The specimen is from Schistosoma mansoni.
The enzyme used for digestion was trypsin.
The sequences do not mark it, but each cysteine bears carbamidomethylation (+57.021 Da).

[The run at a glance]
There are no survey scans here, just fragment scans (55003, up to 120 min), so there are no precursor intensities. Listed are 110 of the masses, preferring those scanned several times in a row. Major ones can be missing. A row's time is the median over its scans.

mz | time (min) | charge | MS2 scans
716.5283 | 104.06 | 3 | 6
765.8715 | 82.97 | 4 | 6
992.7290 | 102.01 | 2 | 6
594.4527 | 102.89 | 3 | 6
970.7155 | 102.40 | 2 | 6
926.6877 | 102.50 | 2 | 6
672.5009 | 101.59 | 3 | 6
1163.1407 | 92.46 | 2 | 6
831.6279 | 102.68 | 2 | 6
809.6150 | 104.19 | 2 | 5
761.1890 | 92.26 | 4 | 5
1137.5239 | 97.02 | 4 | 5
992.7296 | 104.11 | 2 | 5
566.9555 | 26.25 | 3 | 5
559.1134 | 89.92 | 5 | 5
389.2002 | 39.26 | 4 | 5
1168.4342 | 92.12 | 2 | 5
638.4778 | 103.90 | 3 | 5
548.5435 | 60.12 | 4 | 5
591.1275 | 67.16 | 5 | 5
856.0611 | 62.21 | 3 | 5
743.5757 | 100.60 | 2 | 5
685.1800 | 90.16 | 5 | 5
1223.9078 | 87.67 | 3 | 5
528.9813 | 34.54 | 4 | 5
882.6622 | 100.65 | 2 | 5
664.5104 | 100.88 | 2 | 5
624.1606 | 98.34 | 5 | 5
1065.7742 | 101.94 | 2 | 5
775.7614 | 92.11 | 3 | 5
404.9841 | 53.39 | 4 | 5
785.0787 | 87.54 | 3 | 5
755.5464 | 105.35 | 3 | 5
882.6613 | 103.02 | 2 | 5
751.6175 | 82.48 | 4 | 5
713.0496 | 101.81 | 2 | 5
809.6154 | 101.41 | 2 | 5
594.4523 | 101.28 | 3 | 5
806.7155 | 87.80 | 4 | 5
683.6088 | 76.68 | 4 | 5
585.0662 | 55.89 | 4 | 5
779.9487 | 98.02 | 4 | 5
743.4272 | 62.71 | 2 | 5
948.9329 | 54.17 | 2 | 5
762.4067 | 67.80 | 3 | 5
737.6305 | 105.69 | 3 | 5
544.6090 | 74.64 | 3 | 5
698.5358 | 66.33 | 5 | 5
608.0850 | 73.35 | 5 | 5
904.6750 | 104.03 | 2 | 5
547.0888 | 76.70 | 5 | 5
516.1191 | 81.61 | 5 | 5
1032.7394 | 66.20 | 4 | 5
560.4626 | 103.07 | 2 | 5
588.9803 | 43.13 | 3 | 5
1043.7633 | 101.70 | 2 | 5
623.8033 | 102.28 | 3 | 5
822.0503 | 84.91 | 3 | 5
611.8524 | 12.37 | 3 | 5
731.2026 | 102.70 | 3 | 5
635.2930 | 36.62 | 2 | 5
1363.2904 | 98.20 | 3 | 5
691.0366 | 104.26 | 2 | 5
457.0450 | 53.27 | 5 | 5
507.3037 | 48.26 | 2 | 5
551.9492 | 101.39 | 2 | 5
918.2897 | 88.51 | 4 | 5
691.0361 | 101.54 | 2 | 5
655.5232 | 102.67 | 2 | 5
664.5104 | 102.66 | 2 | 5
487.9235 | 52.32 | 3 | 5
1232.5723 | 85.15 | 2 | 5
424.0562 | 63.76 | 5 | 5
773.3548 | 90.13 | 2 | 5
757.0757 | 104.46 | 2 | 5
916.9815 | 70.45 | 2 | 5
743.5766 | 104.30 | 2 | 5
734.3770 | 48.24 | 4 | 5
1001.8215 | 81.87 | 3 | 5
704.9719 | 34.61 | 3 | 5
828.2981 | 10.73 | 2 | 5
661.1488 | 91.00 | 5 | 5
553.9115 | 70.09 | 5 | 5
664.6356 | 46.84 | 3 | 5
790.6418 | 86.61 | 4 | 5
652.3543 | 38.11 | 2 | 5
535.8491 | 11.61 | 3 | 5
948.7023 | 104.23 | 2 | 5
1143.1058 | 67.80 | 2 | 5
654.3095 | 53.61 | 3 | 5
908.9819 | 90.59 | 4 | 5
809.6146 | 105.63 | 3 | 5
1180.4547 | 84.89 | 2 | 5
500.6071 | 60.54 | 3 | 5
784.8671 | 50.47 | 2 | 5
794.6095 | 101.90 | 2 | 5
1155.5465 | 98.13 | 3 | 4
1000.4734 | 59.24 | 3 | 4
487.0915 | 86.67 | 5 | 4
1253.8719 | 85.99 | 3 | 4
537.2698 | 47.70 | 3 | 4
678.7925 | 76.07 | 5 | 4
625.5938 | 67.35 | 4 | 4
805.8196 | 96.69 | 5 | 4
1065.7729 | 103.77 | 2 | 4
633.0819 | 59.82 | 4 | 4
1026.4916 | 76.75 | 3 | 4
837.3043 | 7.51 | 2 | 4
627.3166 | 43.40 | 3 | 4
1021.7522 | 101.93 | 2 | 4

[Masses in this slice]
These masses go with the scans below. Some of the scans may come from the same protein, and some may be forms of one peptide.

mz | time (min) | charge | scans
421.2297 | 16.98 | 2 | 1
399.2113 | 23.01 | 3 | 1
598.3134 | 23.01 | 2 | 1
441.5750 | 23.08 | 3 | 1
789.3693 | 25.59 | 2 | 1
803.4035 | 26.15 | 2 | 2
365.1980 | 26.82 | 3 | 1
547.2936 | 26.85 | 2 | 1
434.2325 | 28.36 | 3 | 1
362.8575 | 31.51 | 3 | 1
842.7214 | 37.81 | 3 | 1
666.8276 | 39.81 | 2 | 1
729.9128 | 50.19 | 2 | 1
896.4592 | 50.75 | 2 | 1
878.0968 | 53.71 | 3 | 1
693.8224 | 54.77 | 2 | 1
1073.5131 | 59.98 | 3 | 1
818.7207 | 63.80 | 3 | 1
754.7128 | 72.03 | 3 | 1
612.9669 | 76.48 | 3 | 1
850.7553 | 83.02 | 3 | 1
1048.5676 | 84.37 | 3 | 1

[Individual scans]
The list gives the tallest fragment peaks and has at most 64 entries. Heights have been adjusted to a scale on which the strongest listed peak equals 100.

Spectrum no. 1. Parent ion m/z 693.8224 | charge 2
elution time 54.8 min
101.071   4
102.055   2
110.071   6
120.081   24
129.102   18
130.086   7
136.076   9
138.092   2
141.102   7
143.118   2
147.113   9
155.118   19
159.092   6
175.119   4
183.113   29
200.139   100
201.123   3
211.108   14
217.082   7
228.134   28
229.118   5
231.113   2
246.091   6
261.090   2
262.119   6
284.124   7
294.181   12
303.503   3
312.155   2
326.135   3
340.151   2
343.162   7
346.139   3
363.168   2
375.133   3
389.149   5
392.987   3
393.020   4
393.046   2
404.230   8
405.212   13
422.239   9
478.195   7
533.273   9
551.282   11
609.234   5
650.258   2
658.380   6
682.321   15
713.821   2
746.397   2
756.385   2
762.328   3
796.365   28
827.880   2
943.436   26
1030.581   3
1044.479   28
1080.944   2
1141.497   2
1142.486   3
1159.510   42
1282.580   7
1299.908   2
Marked peaks: 147.113 (y1); 294.181 (y2); 422.239 (y3); 551.282 (y4); 682.321 (y5); 796.365 (y6); 943.436 (y7); 1044.479 (y8); 1159.510 (y9); 228.134 (b2); 343.162 (b3); 129.102 (y1-H2O); 130.086 (y1-NH3); 404.230 (y3-H2O); 405.212 (y3-NH3); 533.273 (y4-H2O); 1141.497 (y9-H2O); 1142.486 (y9-NH3); 211.108 (b2-NH3); 326.135 (b3-NH3); 200.139 (a2); 201.123 (int. LD-CO); 217.082 (int. DT); 229.118 (int. LD); 246.091 (int. NM); 261.090 (int. ME); 262.119 (int. FN); 363.168 (int. TFN); 375.133 (int. NME); 389.149 (int. MEQ); 478.195 (int. DTFN); 101.071 (imm(Q)); 102.055 (imm(E)); 120.081 (imm(F))
Sequences that fit: {"NLDTFNMEQFK": "99%"}

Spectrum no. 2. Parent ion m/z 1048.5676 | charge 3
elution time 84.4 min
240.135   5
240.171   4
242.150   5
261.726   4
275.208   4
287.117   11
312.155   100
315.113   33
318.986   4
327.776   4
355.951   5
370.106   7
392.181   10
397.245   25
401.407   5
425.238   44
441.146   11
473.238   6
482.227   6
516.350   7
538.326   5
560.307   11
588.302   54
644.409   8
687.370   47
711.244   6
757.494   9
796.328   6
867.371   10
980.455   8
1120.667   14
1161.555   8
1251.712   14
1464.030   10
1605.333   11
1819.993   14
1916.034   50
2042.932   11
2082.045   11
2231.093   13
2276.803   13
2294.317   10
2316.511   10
Marked peaks: 275.208 (y2); 516.350 (y4); 644.409 (y5); 757.494 (y6); 1120.667 (y9); 1251.712 (y10); 1819.993 (y16); 538.326 (b5)
Sequences that fit: {"IIPVDIYVPGCPPSAEALMYSILQLQKK": "90%"}

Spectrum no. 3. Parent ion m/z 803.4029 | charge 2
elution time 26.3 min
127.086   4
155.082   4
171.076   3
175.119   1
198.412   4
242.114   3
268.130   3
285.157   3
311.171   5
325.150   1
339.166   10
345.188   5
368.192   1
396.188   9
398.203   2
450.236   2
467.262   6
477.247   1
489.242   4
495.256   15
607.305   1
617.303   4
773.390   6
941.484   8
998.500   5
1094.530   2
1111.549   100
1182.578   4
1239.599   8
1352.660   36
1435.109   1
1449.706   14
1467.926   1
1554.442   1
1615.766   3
Marked peaks: 175.119 (y1); 345.188 (y3); 489.242 (y5); 617.303 (y6); 773.390 (y8); 941.484 (y10); 998.500 (y11); 1111.549 (y12); 1182.578 (y13); 1239.599 (y14); 1352.660 (y15); 1449.706 (y16); 495.256 (b6); 1094.530 (y12-NH3); 477.247 (b6-H2O); 467.262 (a6); 127.086 (int. GP-CO); 155.082 (int. GP); 171.076 (int. P[Oxidation]G); 242.114 (int. P[Oxidation]GA); 268.130 (int. GPP[Oxidation]); 285.157 (int. GVQ); 325.150 (int. GPP[Oxidation]G); 339.166 (int. PP[Oxidation]GA); 396.188 (int. P[Oxidation]GPAG)
Sequences that fit: {"VGPP[Oxidation]GAP[Oxidation]GPAGVQGSP[Oxidation]GR": "75%"}

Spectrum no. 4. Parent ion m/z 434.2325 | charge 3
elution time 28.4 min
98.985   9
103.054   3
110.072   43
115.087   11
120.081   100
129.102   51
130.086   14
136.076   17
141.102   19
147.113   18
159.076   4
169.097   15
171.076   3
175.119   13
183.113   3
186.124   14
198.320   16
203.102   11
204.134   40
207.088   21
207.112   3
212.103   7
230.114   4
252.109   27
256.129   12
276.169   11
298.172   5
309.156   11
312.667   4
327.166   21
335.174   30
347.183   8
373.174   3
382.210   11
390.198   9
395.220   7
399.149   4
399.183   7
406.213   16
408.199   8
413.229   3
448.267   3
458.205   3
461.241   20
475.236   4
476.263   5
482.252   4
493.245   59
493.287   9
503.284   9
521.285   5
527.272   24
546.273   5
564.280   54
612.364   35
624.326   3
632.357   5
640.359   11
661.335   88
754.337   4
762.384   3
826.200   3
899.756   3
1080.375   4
Marked peaks: 147.113 (y1); 204.134 (y2); 335.174 (y3); 406.213 (y4); 493.245 (y5); 564.280 (y6); 661.335 (y7); 276.169 (b2); 413.229 (b3); 527.272 (b4); 640.359 (b5); 129.102 (y1-H2O); 130.086 (y1-NH3); 186.124 (y2-H2O); 475.236 (y5-H2O); 546.273 (y6-H2O); 395.220 (b3-H2O); 612.364 (a5); 141.102 (int. PA-CO); 159.076 (int. AS); 169.097 (int. PA); 212.103 (int. ASA-H2O); 230.114 (int. ASA); 252.109 (int. HN); 256.129 (int. PAS); 327.166 (int. PASA); 458.205 (int. PASAM); 493.287 (int. KHNL); 110.072 (imm(H)); 120.081 (imm(F))
Sequences that fit: {"FKHNLPASAMGK": "99%"}

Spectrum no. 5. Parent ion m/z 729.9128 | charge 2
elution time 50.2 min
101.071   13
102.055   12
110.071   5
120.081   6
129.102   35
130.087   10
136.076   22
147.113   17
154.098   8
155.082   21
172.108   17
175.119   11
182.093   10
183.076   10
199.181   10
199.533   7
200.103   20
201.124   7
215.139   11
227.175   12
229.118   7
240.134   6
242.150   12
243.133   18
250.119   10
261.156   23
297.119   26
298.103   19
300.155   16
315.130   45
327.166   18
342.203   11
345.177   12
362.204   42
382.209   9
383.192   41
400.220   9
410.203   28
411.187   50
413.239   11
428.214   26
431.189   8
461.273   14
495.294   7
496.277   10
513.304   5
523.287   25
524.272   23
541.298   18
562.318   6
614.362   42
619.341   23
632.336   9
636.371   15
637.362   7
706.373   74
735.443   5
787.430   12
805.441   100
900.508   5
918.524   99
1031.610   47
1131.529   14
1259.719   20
Marked peaks: 147.113 (y1); 261.156 (y2); 362.204 (y3); 461.273 (y4); 562.318 (y5); 619.341 (y6); 706.373 (y7); 805.441 (y8); 918.524 (y9); 1031.610 (y10); 1259.719 (y12); 200.103 (b2); 315.130 (b3); 428.214 (b4); 541.298 (b5); 129.102 (y1-H2O); 130.087 (y1-NH3); 345.177 (y3-NH3); 787.430 (y8-H2O); 900.508 (y9-H2O); 182.093 (b2-H2O); 183.076 (b2-NH3); 297.119 (b3-H2O); 298.103 (b3-NH3); 410.203 (b4-H2O); 411.187 (b4-NH3); 523.287 (b5-H2O); 524.272 (b5-NH3); 636.371 (b6-H2O); 637.362 (b6-NH3); 735.443 (b7-H2O); 101.071 (a1); 172.108 (a2); 400.220 (a4); 513.304 (a5); 199.181 (int. LL-CO); 201.124 (int. TV); 227.175 (int. LL); 229.118 (int. DL); 300.155 (int. ADL); 342.203 (int. DLL); 413.239 (int. ADLL)
Sequences that fit: {"QADLLIVSGTVTNK": "99%"}

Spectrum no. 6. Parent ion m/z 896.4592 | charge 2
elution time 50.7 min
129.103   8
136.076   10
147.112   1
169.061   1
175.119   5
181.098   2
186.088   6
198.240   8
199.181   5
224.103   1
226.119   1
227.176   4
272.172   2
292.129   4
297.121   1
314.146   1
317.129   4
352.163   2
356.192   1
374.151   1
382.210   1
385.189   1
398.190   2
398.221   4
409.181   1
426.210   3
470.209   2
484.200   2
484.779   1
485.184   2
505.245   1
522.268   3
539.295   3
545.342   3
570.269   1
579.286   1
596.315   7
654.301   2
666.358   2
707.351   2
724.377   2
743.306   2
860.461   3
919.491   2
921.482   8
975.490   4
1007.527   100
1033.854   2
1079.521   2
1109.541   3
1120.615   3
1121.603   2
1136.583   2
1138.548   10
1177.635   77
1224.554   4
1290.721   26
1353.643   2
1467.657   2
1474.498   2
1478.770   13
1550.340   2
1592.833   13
Marked peaks: 175.119 (y1); 272.172 (y2); 539.295 (y5); 596.315 (y6); 724.377 (y7); 1007.527 (y10); 1120.615 (y11); 1177.635 (y12); 1290.721 (y13); 1478.770 (y15); 186.088 (b2); 314.146 (b3); 522.268 (y5-NH3); 579.286 (y6-NH3); 707.351 (y7-NH3); 169.061 (b2-NH3); 297.121 (b3-NH3); 484.200 (b5-H2O); 485.184 (b5-NH3); 654.301 (b7-H2O); 317.129 (int. QGM); 356.192 (int. GIQG)
Sequences that fit: {"GQQGMIGLP[Oxidation]GIQGPP[Oxidation]GPR": "70%"}

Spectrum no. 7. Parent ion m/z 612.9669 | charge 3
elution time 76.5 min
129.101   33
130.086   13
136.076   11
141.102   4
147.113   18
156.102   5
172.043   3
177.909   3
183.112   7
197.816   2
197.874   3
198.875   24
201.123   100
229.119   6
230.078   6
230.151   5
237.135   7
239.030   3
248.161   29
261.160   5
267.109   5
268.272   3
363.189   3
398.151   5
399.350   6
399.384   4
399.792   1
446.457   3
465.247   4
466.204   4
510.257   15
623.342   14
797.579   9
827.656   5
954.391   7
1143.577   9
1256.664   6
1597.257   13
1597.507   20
Marked peaks: 147.113 (y1); 248.161 (y2); 363.189 (y3); 510.257 (y4); 623.342 (y5); 1143.577 (y9); 229.119 (b2); 954.391 (b8); 129.101 (y1-H2O); 130.086 (y1-NH3); 230.151 (y2-H2O); 201.123 (a2); 230.078 (int. ND); 237.135 (int. VH); 261.160 (int. FL); 267.109 (int. HE); 398.151 (int. HEM); 466.204 (int. NDVH)
Sequences that fit: {"DLNDVHEMFLLFDTK": "99%"}

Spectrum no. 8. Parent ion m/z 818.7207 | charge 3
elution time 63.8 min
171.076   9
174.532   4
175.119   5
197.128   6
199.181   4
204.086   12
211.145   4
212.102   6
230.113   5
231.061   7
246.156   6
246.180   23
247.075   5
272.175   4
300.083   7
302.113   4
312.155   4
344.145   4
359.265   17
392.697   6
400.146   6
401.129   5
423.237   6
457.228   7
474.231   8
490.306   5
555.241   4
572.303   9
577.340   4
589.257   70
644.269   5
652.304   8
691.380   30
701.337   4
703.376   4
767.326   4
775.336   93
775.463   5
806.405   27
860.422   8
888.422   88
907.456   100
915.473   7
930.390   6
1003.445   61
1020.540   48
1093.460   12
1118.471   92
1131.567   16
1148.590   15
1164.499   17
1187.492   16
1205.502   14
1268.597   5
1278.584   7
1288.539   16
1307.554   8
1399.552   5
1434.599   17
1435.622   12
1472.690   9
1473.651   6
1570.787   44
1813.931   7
Marked peaks: 246.180 (y2); 359.265 (y3); 490.306 (y4); 577.340 (y5); 691.380 (y6); 806.405 (y7); 907.456 (y8); 1020.540 (y9); 1148.590 (y10); 474.231 (b4); 589.257 (b5); 775.336 (b6); 888.422 (b7); 1003.445 (b8); 1118.471 (b9); 1205.502 (b10); 1434.599 (b12); 1131.567 (y10-NH3); 1187.492 (b10-H2O); 1288.539 (b11-H2O); 860.422 (a7); 212.102 (int. TQ-H2O); 230.113 (int. TQ); 231.061 (int. DD); 302.113 (int. DW); 344.145 (int. LDD)
Sequences that fit: {"DRTTDWLDDSTQLTDNSMIVK": "99%"}

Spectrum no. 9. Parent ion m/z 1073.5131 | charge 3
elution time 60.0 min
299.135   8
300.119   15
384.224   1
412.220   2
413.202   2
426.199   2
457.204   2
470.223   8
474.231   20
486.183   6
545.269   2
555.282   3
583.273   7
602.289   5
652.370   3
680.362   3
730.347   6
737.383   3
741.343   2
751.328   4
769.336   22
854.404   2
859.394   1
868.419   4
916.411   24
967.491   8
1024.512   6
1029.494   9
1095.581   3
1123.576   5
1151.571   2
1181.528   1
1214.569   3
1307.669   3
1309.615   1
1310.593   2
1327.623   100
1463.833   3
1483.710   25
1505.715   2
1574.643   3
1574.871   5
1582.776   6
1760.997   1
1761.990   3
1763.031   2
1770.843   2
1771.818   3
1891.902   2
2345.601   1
Marked peaks: 474.231 (y4); 545.269 (y5); 602.289 (y6); 730.347 (y7); 859.394 (y8); 916.411 (y9); 1029.494 (y10); 1214.569 (y12); 1327.623 (y13); 1483.710 (y15); 1582.776 (y16); 1770.843 (y18); 300.119 (b3); 486.183 (b5); 769.336 (b8); 1181.528 (b12); 1505.715 (b16); 1891.902 (b20); 457.204 (y4-NH3); 1309.615 (y13-H2O); 1310.593 (y13-NH3); 751.328 (b8-H2O); 741.343 (a8); 299.135 (int. P[Oxidation]GQ); 412.220 (int. P[Oxidation]GQI); 413.202 (int. EP[Oxidation]GI); 470.223 (int. P[Oxidation]GEIG); 583.273 (int. P[Oxidation]GEP[Oxidation]GI)
Sequences that fit: {"GEP[Oxidation]GEP[Oxidation]GIP[Oxidation]GEIGPIGMVGVP[Oxidation]GQIGEQGAP[Oxidation]GER": "75%"}

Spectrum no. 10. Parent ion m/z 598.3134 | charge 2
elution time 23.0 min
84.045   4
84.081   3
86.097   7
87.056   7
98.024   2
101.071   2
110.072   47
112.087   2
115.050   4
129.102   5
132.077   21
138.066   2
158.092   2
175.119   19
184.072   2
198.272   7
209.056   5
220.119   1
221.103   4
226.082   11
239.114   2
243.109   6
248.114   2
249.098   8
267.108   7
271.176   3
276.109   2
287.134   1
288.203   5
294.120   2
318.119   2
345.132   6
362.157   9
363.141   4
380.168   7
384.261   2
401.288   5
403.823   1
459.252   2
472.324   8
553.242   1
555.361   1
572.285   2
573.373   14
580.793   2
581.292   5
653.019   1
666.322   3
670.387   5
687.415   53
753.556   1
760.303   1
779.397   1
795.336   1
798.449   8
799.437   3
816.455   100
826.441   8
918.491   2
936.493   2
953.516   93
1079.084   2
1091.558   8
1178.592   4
Marked peaks: 175.119 (y1); 288.203 (y2); 401.288 (y3); 472.324 (y4); 573.373 (y5); 687.415 (y6); 816.455 (y7); 953.516 (y8); 243.109 (b2); 380.168 (b3); 795.336 (b7); 158.092 (y1-NH3); 271.176 (y2-NH3); 384.261 (y3-NH3); 555.361 (y5-H2O); 670.387 (y6-NH3); 798.449 (y7-H2O); 799.437 (y7-NH3); 936.493 (y8-NH3); 226.082 (b2-NH3); 362.157 (b3-H2O); 363.141 (b3-NH3); 87.056 (a1); 239.114 (int. HE-CO); 249.098 (int. HE-H2O); 267.108 (int. HE); 287.134 (int. NTA); 84.045 (imm(E-H2O)); 86.097 (imm(L/I)); 101.071 (imm(Q)); 110.072 (imm(H)); 112.087 (imm(R-NH3))
Sequences that fit: {"NQHENTALLR": "99%"}

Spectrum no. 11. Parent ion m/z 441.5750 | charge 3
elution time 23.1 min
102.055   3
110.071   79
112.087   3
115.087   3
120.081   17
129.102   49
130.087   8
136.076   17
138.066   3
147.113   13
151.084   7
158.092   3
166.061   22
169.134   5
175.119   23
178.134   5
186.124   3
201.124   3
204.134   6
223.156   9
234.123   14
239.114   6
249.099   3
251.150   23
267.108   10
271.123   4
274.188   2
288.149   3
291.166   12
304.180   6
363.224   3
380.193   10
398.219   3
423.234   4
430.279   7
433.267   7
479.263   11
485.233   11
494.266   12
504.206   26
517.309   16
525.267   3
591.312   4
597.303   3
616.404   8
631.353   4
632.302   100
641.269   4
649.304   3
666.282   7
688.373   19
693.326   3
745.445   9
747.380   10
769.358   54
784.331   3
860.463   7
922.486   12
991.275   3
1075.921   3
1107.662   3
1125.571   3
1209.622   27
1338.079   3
Marked peaks: 175.119 (y1); 274.188 (y2); 430.279 (y4); 517.309 (y5); 631.353 (y6); 688.373 (y7); 922.486 (y9); 1209.622 (y11); 201.124 (b3++); 525.267 (b10++); 158.092 (y1-NH3); 110.071 (imm(H)); 112.087 (imm(R-NH3))
Sequences that fit: {"IMRPHGNSGVVR": "99%"}

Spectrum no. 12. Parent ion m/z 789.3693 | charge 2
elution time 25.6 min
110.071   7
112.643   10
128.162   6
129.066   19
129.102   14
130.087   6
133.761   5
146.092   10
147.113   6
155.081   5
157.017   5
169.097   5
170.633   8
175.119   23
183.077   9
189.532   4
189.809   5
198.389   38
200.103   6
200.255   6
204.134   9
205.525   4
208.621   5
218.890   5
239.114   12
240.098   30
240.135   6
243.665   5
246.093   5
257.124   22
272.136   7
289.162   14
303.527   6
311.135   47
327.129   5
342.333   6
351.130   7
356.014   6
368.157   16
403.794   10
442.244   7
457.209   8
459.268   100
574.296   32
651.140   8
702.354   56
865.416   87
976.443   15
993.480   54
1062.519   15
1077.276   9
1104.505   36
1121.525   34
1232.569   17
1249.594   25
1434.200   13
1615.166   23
Marked peaks: 175.119 (y1); 289.162 (y2); 459.268 (y4); 574.296 (y5); 702.354 (y6); 865.416 (y7); 993.480 (y8); 1121.525 (y9); 1249.594 (y10); 457.209 (b4); 272.136 (y2-NH3); 442.244 (y4-NH3); 976.443 (y8-NH3); 1104.505 (y9-NH3); 1232.569 (y10-NH3); 183.077 (b2-H2O); 311.135 (b3-H2O); 200.103 (int. AQ); 257.124 (int. QQ)
Sequences that fit: {"EAQQQQYQDGINR": "99%"}

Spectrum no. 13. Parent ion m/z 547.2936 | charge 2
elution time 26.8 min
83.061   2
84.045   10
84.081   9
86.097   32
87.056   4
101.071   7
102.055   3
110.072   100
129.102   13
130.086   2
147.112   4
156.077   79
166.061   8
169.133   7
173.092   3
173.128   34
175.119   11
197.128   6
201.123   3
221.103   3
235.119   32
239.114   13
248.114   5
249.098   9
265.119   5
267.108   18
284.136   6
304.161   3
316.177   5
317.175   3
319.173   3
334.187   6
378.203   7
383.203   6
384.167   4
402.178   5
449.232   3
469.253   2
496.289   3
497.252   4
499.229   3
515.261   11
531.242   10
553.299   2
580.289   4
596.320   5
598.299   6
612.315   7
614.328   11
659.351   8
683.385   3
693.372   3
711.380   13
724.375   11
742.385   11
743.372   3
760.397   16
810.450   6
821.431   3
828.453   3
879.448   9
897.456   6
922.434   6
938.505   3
Marked peaks: 156.077 (y1); 284.136 (y2); 383.203 (y3); 496.289 (y4); 659.351 (y5); 760.397 (y6); 897.456 (y7); 449.232 (y7++); 197.128 (b2); 334.187 (b3); 598.299 (b5); 711.380 (b6); 810.450 (b7); 938.505 (b8); 267.108 (y2-NH3); 742.385 (y6-H2O); 743.372 (y6-NH3); 879.448 (y7-H2O); 316.177 (b3-H2O); 580.289 (b5-H2O); 693.372 (b6-H2O); 169.133 (a2); 683.385 (a6); 221.103 (int. HT-H2O); 235.119 (int. PH); 239.114 (int. HT); 265.119 (int. TY); 378.203 (int. TYI); 384.167 (int. HTY-H2O); 402.178 (int. HTY); 499.229 (int. PHTY); 515.261 (int. HTYI); 612.315 (int. PHTYI); 84.045 (imm(Q-NH3)); 86.097 (imm(L/I)); 101.071 (imm(Q)); 110.072 (imm(H))
Sequences that fit: {"VPHTYIVQH": "99%"}

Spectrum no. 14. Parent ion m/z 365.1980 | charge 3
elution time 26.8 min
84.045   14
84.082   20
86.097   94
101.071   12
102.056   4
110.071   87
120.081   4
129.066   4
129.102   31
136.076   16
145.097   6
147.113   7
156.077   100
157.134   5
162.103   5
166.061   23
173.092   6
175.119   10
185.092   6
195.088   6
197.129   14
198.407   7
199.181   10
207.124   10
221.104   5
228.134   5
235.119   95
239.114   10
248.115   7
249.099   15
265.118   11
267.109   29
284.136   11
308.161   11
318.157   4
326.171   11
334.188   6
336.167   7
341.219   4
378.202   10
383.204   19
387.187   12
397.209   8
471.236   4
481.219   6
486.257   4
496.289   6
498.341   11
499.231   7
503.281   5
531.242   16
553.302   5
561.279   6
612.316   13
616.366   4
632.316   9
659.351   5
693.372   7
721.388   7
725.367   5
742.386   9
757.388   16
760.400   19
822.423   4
Same neutral mass as scan 13, at another charge and at about the same time. Shared peaks include scan 13's b2, b3, y1, y2, y3, y4, y5 and y6.
Marked peaks: 156.077 (y1); 284.136 (y2); 383.204 (y3); 496.289 (y4); 659.351 (y5); 760.400 (y6); 197.129 (b2); 334.188 (b3); 267.109 (y2-NH3); 742.386 (y6-H2O); 693.372 (b6-H2O); 207.124 (int. PH-CO); 221.104 (int. HT-H2O); 228.134 (int. VQ); 235.119 (int. PH); 239.114 (int. HT); 265.118 (int. TY); 318.157 (int. PHT-H2O); 336.167 (int. PHT); 341.219 (int. IVQ); 378.202 (int. TYI); 499.231 (int. PHTY); 612.316 (int. PHTYI); 84.045 (imm(Q-NH3)); 86.097 (imm(L/I)); 101.071 (imm(Q)); 110.071 (imm(H)); 136.076 (imm(Y))
Sequences that fit: {"VPHTYIVQH": "99%"}

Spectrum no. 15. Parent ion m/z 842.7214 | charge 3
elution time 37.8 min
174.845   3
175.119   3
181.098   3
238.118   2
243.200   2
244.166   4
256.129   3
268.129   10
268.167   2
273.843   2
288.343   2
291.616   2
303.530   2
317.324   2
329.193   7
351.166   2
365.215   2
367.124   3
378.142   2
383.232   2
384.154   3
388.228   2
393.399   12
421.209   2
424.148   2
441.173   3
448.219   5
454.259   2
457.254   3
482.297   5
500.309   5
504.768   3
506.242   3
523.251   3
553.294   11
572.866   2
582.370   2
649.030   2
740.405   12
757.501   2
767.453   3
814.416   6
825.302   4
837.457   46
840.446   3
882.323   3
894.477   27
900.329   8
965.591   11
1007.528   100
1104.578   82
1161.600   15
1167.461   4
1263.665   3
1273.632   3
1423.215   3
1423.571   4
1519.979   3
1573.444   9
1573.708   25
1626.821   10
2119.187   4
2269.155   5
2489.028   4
Marked peaks: 175.119 (y1); 329.193 (y3); 457.254 (y4); 740.405 (y7); 837.457 (y8); 894.477 (y9); 1007.528 (y10); 1104.578 (y11); 1161.600 (y12); 1626.821 (y17); 441.173 (b5); 900.329 (b10); 1167.461 (b13); 424.148 (b5-NH3); 825.302 (b9-H2O); 882.323 (b10-H2O); 238.118 (int. GPT-H2O); 256.129 (int. GPT); 268.129 (int. GPP[Oxidation]); 384.154 (int. PNGD); 523.251 (int. PP[Oxidation]GPTG)
Sequences that fit: {"GPNGDEGESGPP[Oxidation]GPTGPP[Oxidation]GPP[Oxidation]GLQGPR": "35%"}

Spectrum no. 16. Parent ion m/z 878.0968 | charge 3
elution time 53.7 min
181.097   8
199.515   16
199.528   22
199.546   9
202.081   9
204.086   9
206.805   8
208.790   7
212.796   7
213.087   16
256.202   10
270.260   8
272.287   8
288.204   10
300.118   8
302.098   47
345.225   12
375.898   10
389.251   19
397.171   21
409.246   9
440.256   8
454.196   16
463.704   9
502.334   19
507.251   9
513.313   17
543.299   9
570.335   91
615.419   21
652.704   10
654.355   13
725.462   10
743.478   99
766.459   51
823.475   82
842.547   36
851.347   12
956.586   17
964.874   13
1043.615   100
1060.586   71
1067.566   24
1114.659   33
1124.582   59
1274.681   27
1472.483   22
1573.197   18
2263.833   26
Marked peaks: 288.204 (y2); 345.225 (y3); 513.313 (y5); 570.335 (y6); 766.459 (y8); 823.475 (y9); 1067.566 (y11); 1124.582 (y12); 302.098 (b3); 1060.586 (y12-CH4SO); 300.118 (int. P[Oxidation]GE); 397.171 (int. PP[Oxidation]GE)
Sequences that fit: {"DGEVGPP[Oxidation]GEP[Oxidation]GSVGLQGPM[Oxidation]GPVGPAGLR": "25%", "DGEVGPP[Oxidation]GEP[Oxidation]GSVGLQGP[Oxidation]MGPVGPAGLR": "10%"}
Positional isomers that this scan does not fully resolve.

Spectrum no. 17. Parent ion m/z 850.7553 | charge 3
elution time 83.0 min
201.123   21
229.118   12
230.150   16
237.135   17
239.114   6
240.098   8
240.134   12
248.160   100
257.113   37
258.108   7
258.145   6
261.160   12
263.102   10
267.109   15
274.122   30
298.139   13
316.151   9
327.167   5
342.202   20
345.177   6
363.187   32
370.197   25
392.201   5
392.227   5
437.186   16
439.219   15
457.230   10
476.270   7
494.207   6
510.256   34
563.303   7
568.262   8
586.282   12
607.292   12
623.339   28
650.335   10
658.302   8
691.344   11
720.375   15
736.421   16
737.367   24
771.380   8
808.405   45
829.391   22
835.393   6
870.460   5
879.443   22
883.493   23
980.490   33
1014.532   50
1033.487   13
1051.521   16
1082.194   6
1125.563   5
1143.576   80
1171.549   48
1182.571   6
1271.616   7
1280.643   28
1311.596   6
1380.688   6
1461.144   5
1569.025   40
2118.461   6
Against scan 7, this peptide measures about 713.37 Da heavier. Recurring here: that scan's y2, y3, y4, y5 and y9.
Marked peaks: 248.160 (y2); 363.187 (y3); 510.256 (y4); 623.339 (y5); 736.421 (y6); 883.493 (y7); 1014.532 (y8); 1143.576 (y9); 1280.643 (y10); 257.113 (b2); 370.197 (b3); 457.230 (b4); 829.391 (b7); 1171.549 (b10); 230.150 (y2-H2O); 345.177 (y3-H2O); 1125.563 (y9-H2O); 439.219 (b4-H2O); 568.262 (b5-H2O); 229.118 (a2); 342.202 (a3); 201.123 (int. LS); 237.135 (int. VH); 239.114 (int. HE-CO); 240.134 (int. EK-H2O); 258.145 (int. EK); 261.160 (int. FL); 263.102 (int. FD); 267.109 (int. HE); 298.139 (int. DLS-H2O); 316.151 (int. DLS); 392.201 (int. MFL)
Sequences that fit: {"[Acetyl]-VDLSEKDLNDVHEMFLLFDTK": "99%"}
Apparently also in the isolation window: LCYVALDFEQEMATAASSSSLEK/3 at m/z 850.73, with 274.122 (b2); 437.186 (b3); 476.270 (y4); 563.303 (y5); 607.292 (b5); 650.335 (y6); 720.375 (b6); 737.367 (y7); 808.405 (y8); 879.443 (y9); 980.490 (y10); 1051.521 (y11); 1182.571 (y12)

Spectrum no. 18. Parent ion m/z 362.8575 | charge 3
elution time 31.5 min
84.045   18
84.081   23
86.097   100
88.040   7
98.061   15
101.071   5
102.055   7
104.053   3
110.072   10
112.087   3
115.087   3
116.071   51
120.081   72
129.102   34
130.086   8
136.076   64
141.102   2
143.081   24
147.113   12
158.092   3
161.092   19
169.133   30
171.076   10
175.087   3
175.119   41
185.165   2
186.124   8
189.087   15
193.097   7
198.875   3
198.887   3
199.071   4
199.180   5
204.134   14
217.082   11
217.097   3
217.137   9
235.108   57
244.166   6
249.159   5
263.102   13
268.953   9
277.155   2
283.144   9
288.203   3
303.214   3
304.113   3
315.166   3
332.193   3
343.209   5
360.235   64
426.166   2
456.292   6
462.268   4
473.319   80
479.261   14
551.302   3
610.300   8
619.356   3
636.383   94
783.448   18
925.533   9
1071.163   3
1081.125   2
Marked peaks: 175.119 (y1); 303.214 (y2); 360.235 (y3); 473.319 (y4); 636.383 (y5); 783.448 (y6); 189.087 (b2); 304.113 (b3); 158.092 (y1-NH3); 343.209 (y3-NH3); 456.292 (y4-NH3); 619.356 (y5-NH3); 171.076 (b2-H2O); 161.092 (a2); 186.124 (int. GK); 199.071 (int. TD-H2O); 217.082 (int. TD); 235.108 (int. DF-CO); 249.159 (int. YL-CO); 263.102 (int. DF); 277.155 (int. YL); 426.166 (int. DFY); 462.268 (int. YLGK); 84.081 (imm(K-NH3)); 86.097 (imm(L/I)); 88.040 (imm(D)); 112.087 (imm(R-NH3)); 120.081 (imm(F)); 136.076 (imm(Y))
Sequences that fit: {"STDFYLGKR": "99%"}

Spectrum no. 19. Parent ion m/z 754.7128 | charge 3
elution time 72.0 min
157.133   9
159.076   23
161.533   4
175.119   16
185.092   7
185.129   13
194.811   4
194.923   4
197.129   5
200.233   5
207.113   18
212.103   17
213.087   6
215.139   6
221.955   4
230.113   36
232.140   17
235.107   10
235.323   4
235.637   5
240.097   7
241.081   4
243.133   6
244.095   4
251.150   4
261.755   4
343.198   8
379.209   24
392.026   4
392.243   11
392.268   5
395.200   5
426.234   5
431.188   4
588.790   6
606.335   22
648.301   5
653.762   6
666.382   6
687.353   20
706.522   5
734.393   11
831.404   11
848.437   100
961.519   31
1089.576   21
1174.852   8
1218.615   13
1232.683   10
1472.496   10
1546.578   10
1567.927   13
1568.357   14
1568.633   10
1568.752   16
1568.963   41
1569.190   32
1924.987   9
Marked peaks: 175.119 (y1); 232.140 (y2); 379.209 (y3); 606.335 (y5); 734.393 (y6); 848.437 (y7); 961.519 (y8); 1089.576 (y9); 1218.615 (y10); 159.076 (b2); 230.113 (b3); 343.198 (b4); 831.404 (y7-NH3); 212.103 (b3-H2O); 157.133 (int. AI-CO); 185.129 (int. AI); 197.129 (int. TL-H2O); 215.139 (int. TL); 243.133 (int. LE)
Sequences that fit: {"SAAIQTEETLEQINQNIFGR": "90%"}

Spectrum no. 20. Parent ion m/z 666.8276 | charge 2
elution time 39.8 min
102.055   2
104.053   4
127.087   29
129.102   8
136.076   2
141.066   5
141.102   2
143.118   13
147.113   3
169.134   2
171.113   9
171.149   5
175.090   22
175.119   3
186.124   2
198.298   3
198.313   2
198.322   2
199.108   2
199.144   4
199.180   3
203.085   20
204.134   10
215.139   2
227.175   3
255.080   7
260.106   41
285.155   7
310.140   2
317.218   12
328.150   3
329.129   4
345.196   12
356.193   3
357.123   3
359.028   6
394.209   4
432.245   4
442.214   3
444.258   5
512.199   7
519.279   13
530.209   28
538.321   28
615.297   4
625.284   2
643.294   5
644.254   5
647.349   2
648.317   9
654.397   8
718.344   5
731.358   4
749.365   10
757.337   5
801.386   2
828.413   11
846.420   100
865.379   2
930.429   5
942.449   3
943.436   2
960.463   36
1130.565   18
Marked peaks: 147.113 (y1); 204.134 (y2); 317.218 (y3); 432.245 (y4); 519.279 (y5); 648.317 (y6); 749.365 (y7); 846.420 (y8); 960.463 (y9); 1130.565 (y11); 203.085 (b2); 260.106 (b3); 129.102 (y1-H2O); 186.124 (y2-H2O); 731.358 (y7-H2O); 828.413 (y8-H2O); 942.449 (y9-H2O); 943.436 (y9-NH3); 175.090 (a2); 143.118 (int. GL-CO); 171.113 (int. GL); 199.108 (int. PT); 285.155 (int. GLN); 310.140 (int. PTE-H2O); 328.150 (int. PTE); 530.209 (int. PTESD); 643.294 (int. PTESDI); 102.055 (imm(E)); 104.053 (imm(M))
Sequences that fit: {"AMGLNPTESDIGK": "99%"}

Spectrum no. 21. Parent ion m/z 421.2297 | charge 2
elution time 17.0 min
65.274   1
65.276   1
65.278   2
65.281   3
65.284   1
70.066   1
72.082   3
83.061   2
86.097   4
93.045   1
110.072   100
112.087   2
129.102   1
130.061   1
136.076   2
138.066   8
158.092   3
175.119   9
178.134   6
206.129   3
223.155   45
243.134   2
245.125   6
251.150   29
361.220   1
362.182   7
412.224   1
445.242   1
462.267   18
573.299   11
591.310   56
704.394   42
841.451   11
Marked peaks: 175.119 (y1); 591.310 (y5); 704.394 (y6); 251.150 (b2); 158.092 (y1-NH3); 573.299 (y5-H2O); 223.155 (a2); 412.224 (parent-H2O++); 841.451 (parent); 86.097 (imm(L/I)); 110.072 (imm(H)); 112.087 (imm(R-NH3))
Sequences that fit: {"HLSDTLR": "90%"}

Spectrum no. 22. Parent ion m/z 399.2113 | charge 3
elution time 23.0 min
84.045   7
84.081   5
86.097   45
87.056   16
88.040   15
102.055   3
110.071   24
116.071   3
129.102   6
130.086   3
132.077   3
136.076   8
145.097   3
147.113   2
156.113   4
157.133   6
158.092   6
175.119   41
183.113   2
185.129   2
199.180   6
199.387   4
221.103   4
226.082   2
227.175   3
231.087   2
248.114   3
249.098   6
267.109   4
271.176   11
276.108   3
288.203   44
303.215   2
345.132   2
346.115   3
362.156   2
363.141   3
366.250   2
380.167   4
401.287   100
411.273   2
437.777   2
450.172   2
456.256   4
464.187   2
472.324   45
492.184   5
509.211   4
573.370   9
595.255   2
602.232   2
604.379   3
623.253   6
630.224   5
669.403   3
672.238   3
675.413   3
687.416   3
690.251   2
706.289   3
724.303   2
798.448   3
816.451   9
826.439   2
The same neutral mass as scan 10, in a different charge state and at about the same time. The peaks in common include scan 10's b3, y1, y2, y3, y4, y5, y6 and y7.
Marked peaks: 175.119 (y1); 288.203 (y2); 401.287 (y3); 472.324 (y4); 573.370 (y5); 687.416 (y6); 816.451 (y7); 380.167 (b3); 509.211 (b4); 623.253 (b5); 724.303 (b6); 158.092 (y1-NH3); 271.176 (y2-NH3); 669.403 (y6-H2O); 798.448 (y7-H2O); 226.082 (b2-NH3); 362.156 (b3-H2O); 363.141 (b3-NH3); 492.184 (b4-NH3); 706.289 (b6-H2O); 87.056 (a1); 595.255 (a5); 157.133 (int. AL-CO); 185.129 (int. AL); 199.180 (int. LL-CO); 227.175 (int. LL); 249.098 (int. HE-H2O); 267.109 (int. HE); 84.045 (imm(E-H2O)); 86.097 (imm(L/I)); 102.055 (imm(E)); 110.071 (imm(H))
Sequences that fit: {"NQHENTALLR": "99%"}

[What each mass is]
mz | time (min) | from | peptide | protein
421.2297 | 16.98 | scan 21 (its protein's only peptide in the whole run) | HLSDTLR | Biorientation of chromosomes in cell division protein 1 (A0A3Q0KLF6) (rests on one peptide)
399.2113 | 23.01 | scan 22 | NQHENTALLR | Large ribosomal subunit protein eL33 (G4LY60)
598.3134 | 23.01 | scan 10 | NQHENTALLR | Large ribosomal subunit protein eL33 (G4LY60)
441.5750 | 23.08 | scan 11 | IMRPHGNSGVVR | Large ribosomal subunit protein eL33 (G4LY60)
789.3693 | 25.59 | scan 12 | EAQQQQYQDGINR | Secreted phosphoprotein 1 (A0A5K4FAZ4)
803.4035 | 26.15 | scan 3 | VGPP[Oxidation]GAP[Oxidation]GPAGVQGSP[Oxidation]GR (uncertain) | Putative collagen alpha-1(V) chain (A0A3Q0KKN8), if the peptide is right
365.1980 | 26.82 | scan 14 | VPHTYIVQH | ATP synthase subunit g (G4V9I3)
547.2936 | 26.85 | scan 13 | VPHTYIVQH | ATP synthase subunit g (G4V9I3)
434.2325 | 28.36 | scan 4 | FKHNLPASAMGK | Large ribosomal subunit protein eL33 (G4LY60)
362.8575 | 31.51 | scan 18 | STDFYLGKR | Large ribosomal subunit protein eL33 (G4LY60)
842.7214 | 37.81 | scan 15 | GPNGDEGESGPP[Oxidation]GPTGPP[Oxidation]GPP[Oxidation]GLQGPR (only a guess) | Putative collagen alpha-1(V) chain (A0A3Q0KKN8), if the peptide is right
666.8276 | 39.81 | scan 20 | AMGLNPTESDIGK | Essential myosin light chain (Q26572)
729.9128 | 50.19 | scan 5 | QADLLIVSGTVTNK | Putative nadh-plastoquinone oxidoreductase (G4V5Q1)
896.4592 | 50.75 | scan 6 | GQQGMIGLP[Oxidation]GIQGPP[Oxidation]GPR (uncertain) | Putative collagen alpha-1(V) chain (A0A3Q0KKN8), if the peptide is right
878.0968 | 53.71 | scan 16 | DGEVGPP[Oxidation]GEP[Oxidation]GSVGLQGPM[Oxidation]GPVGPAGLR (only a guess) | Putative collagen alpha-1(V) chain (A0A3Q0KKN8), if the peptide is right
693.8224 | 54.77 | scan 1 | NLDTFNMEQFK | Secreted phosphoprotein 1 (A0A5K4FAZ4)
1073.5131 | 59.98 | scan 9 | GEP[Oxidation]GEP[Oxidation]GIP[Oxidation]GEIGPIGMVGVP[Oxidation]GQIGEQGAP[Oxidation]GER (uncertain) | Putative collagen alpha-1(V) chain (A0A3Q0KKN8), if the peptide is right
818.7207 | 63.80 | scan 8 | DRTTDWLDDSTQLTDNSMIVK | Secreted phosphoprotein 1 (A0A5K4FAZ4)
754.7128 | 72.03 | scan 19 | SAAIQTEETLEQINQNIFGR | Putative collagen alpha-1(V) chain (A0A3Q0KKN8)
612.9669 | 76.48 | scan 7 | DLNDVHEMFLLFDTK | Essential myosin light chain (Q26572)
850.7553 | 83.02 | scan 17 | [Acetyl]-VDLSEKDLNDVHEMFLLFDTK | Essential myosin light chain (Q26572)
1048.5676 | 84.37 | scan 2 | IIPVDIYVPGCPPSAEALMYSILQLQKK | Putative nadh-plastoquinone oxidoreductase (G4V5Q1)

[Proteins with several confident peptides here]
- Scans 1, 8 and 12: 3 peptides of Secreted phosphoprotein 1 (A0A5K4FAZ4). These scans cover residues 37-49, 139-159 and 184-194 of its 231 residues.
- Scans 2 and 5: 2 peptides of Putative nadh-plastoquinone oxidoreductase (G4V5Q1). These scans cover residues 110-123 and 167-194 of its 207 residues.
- Scans 4, 10, 11, 18 and 22: 4 peptides of Large ribosomal subunit protein eL33 (G4LY60). These scans cover residues 37-46, 55-63, 92-103 and 106-117 of its 128 residues.
- Scans 7, 17 and 20: 3 peptides of Essential myosin light chain (Q26572). These scans cover residues 2-22 and 38-50 of its 146 residues.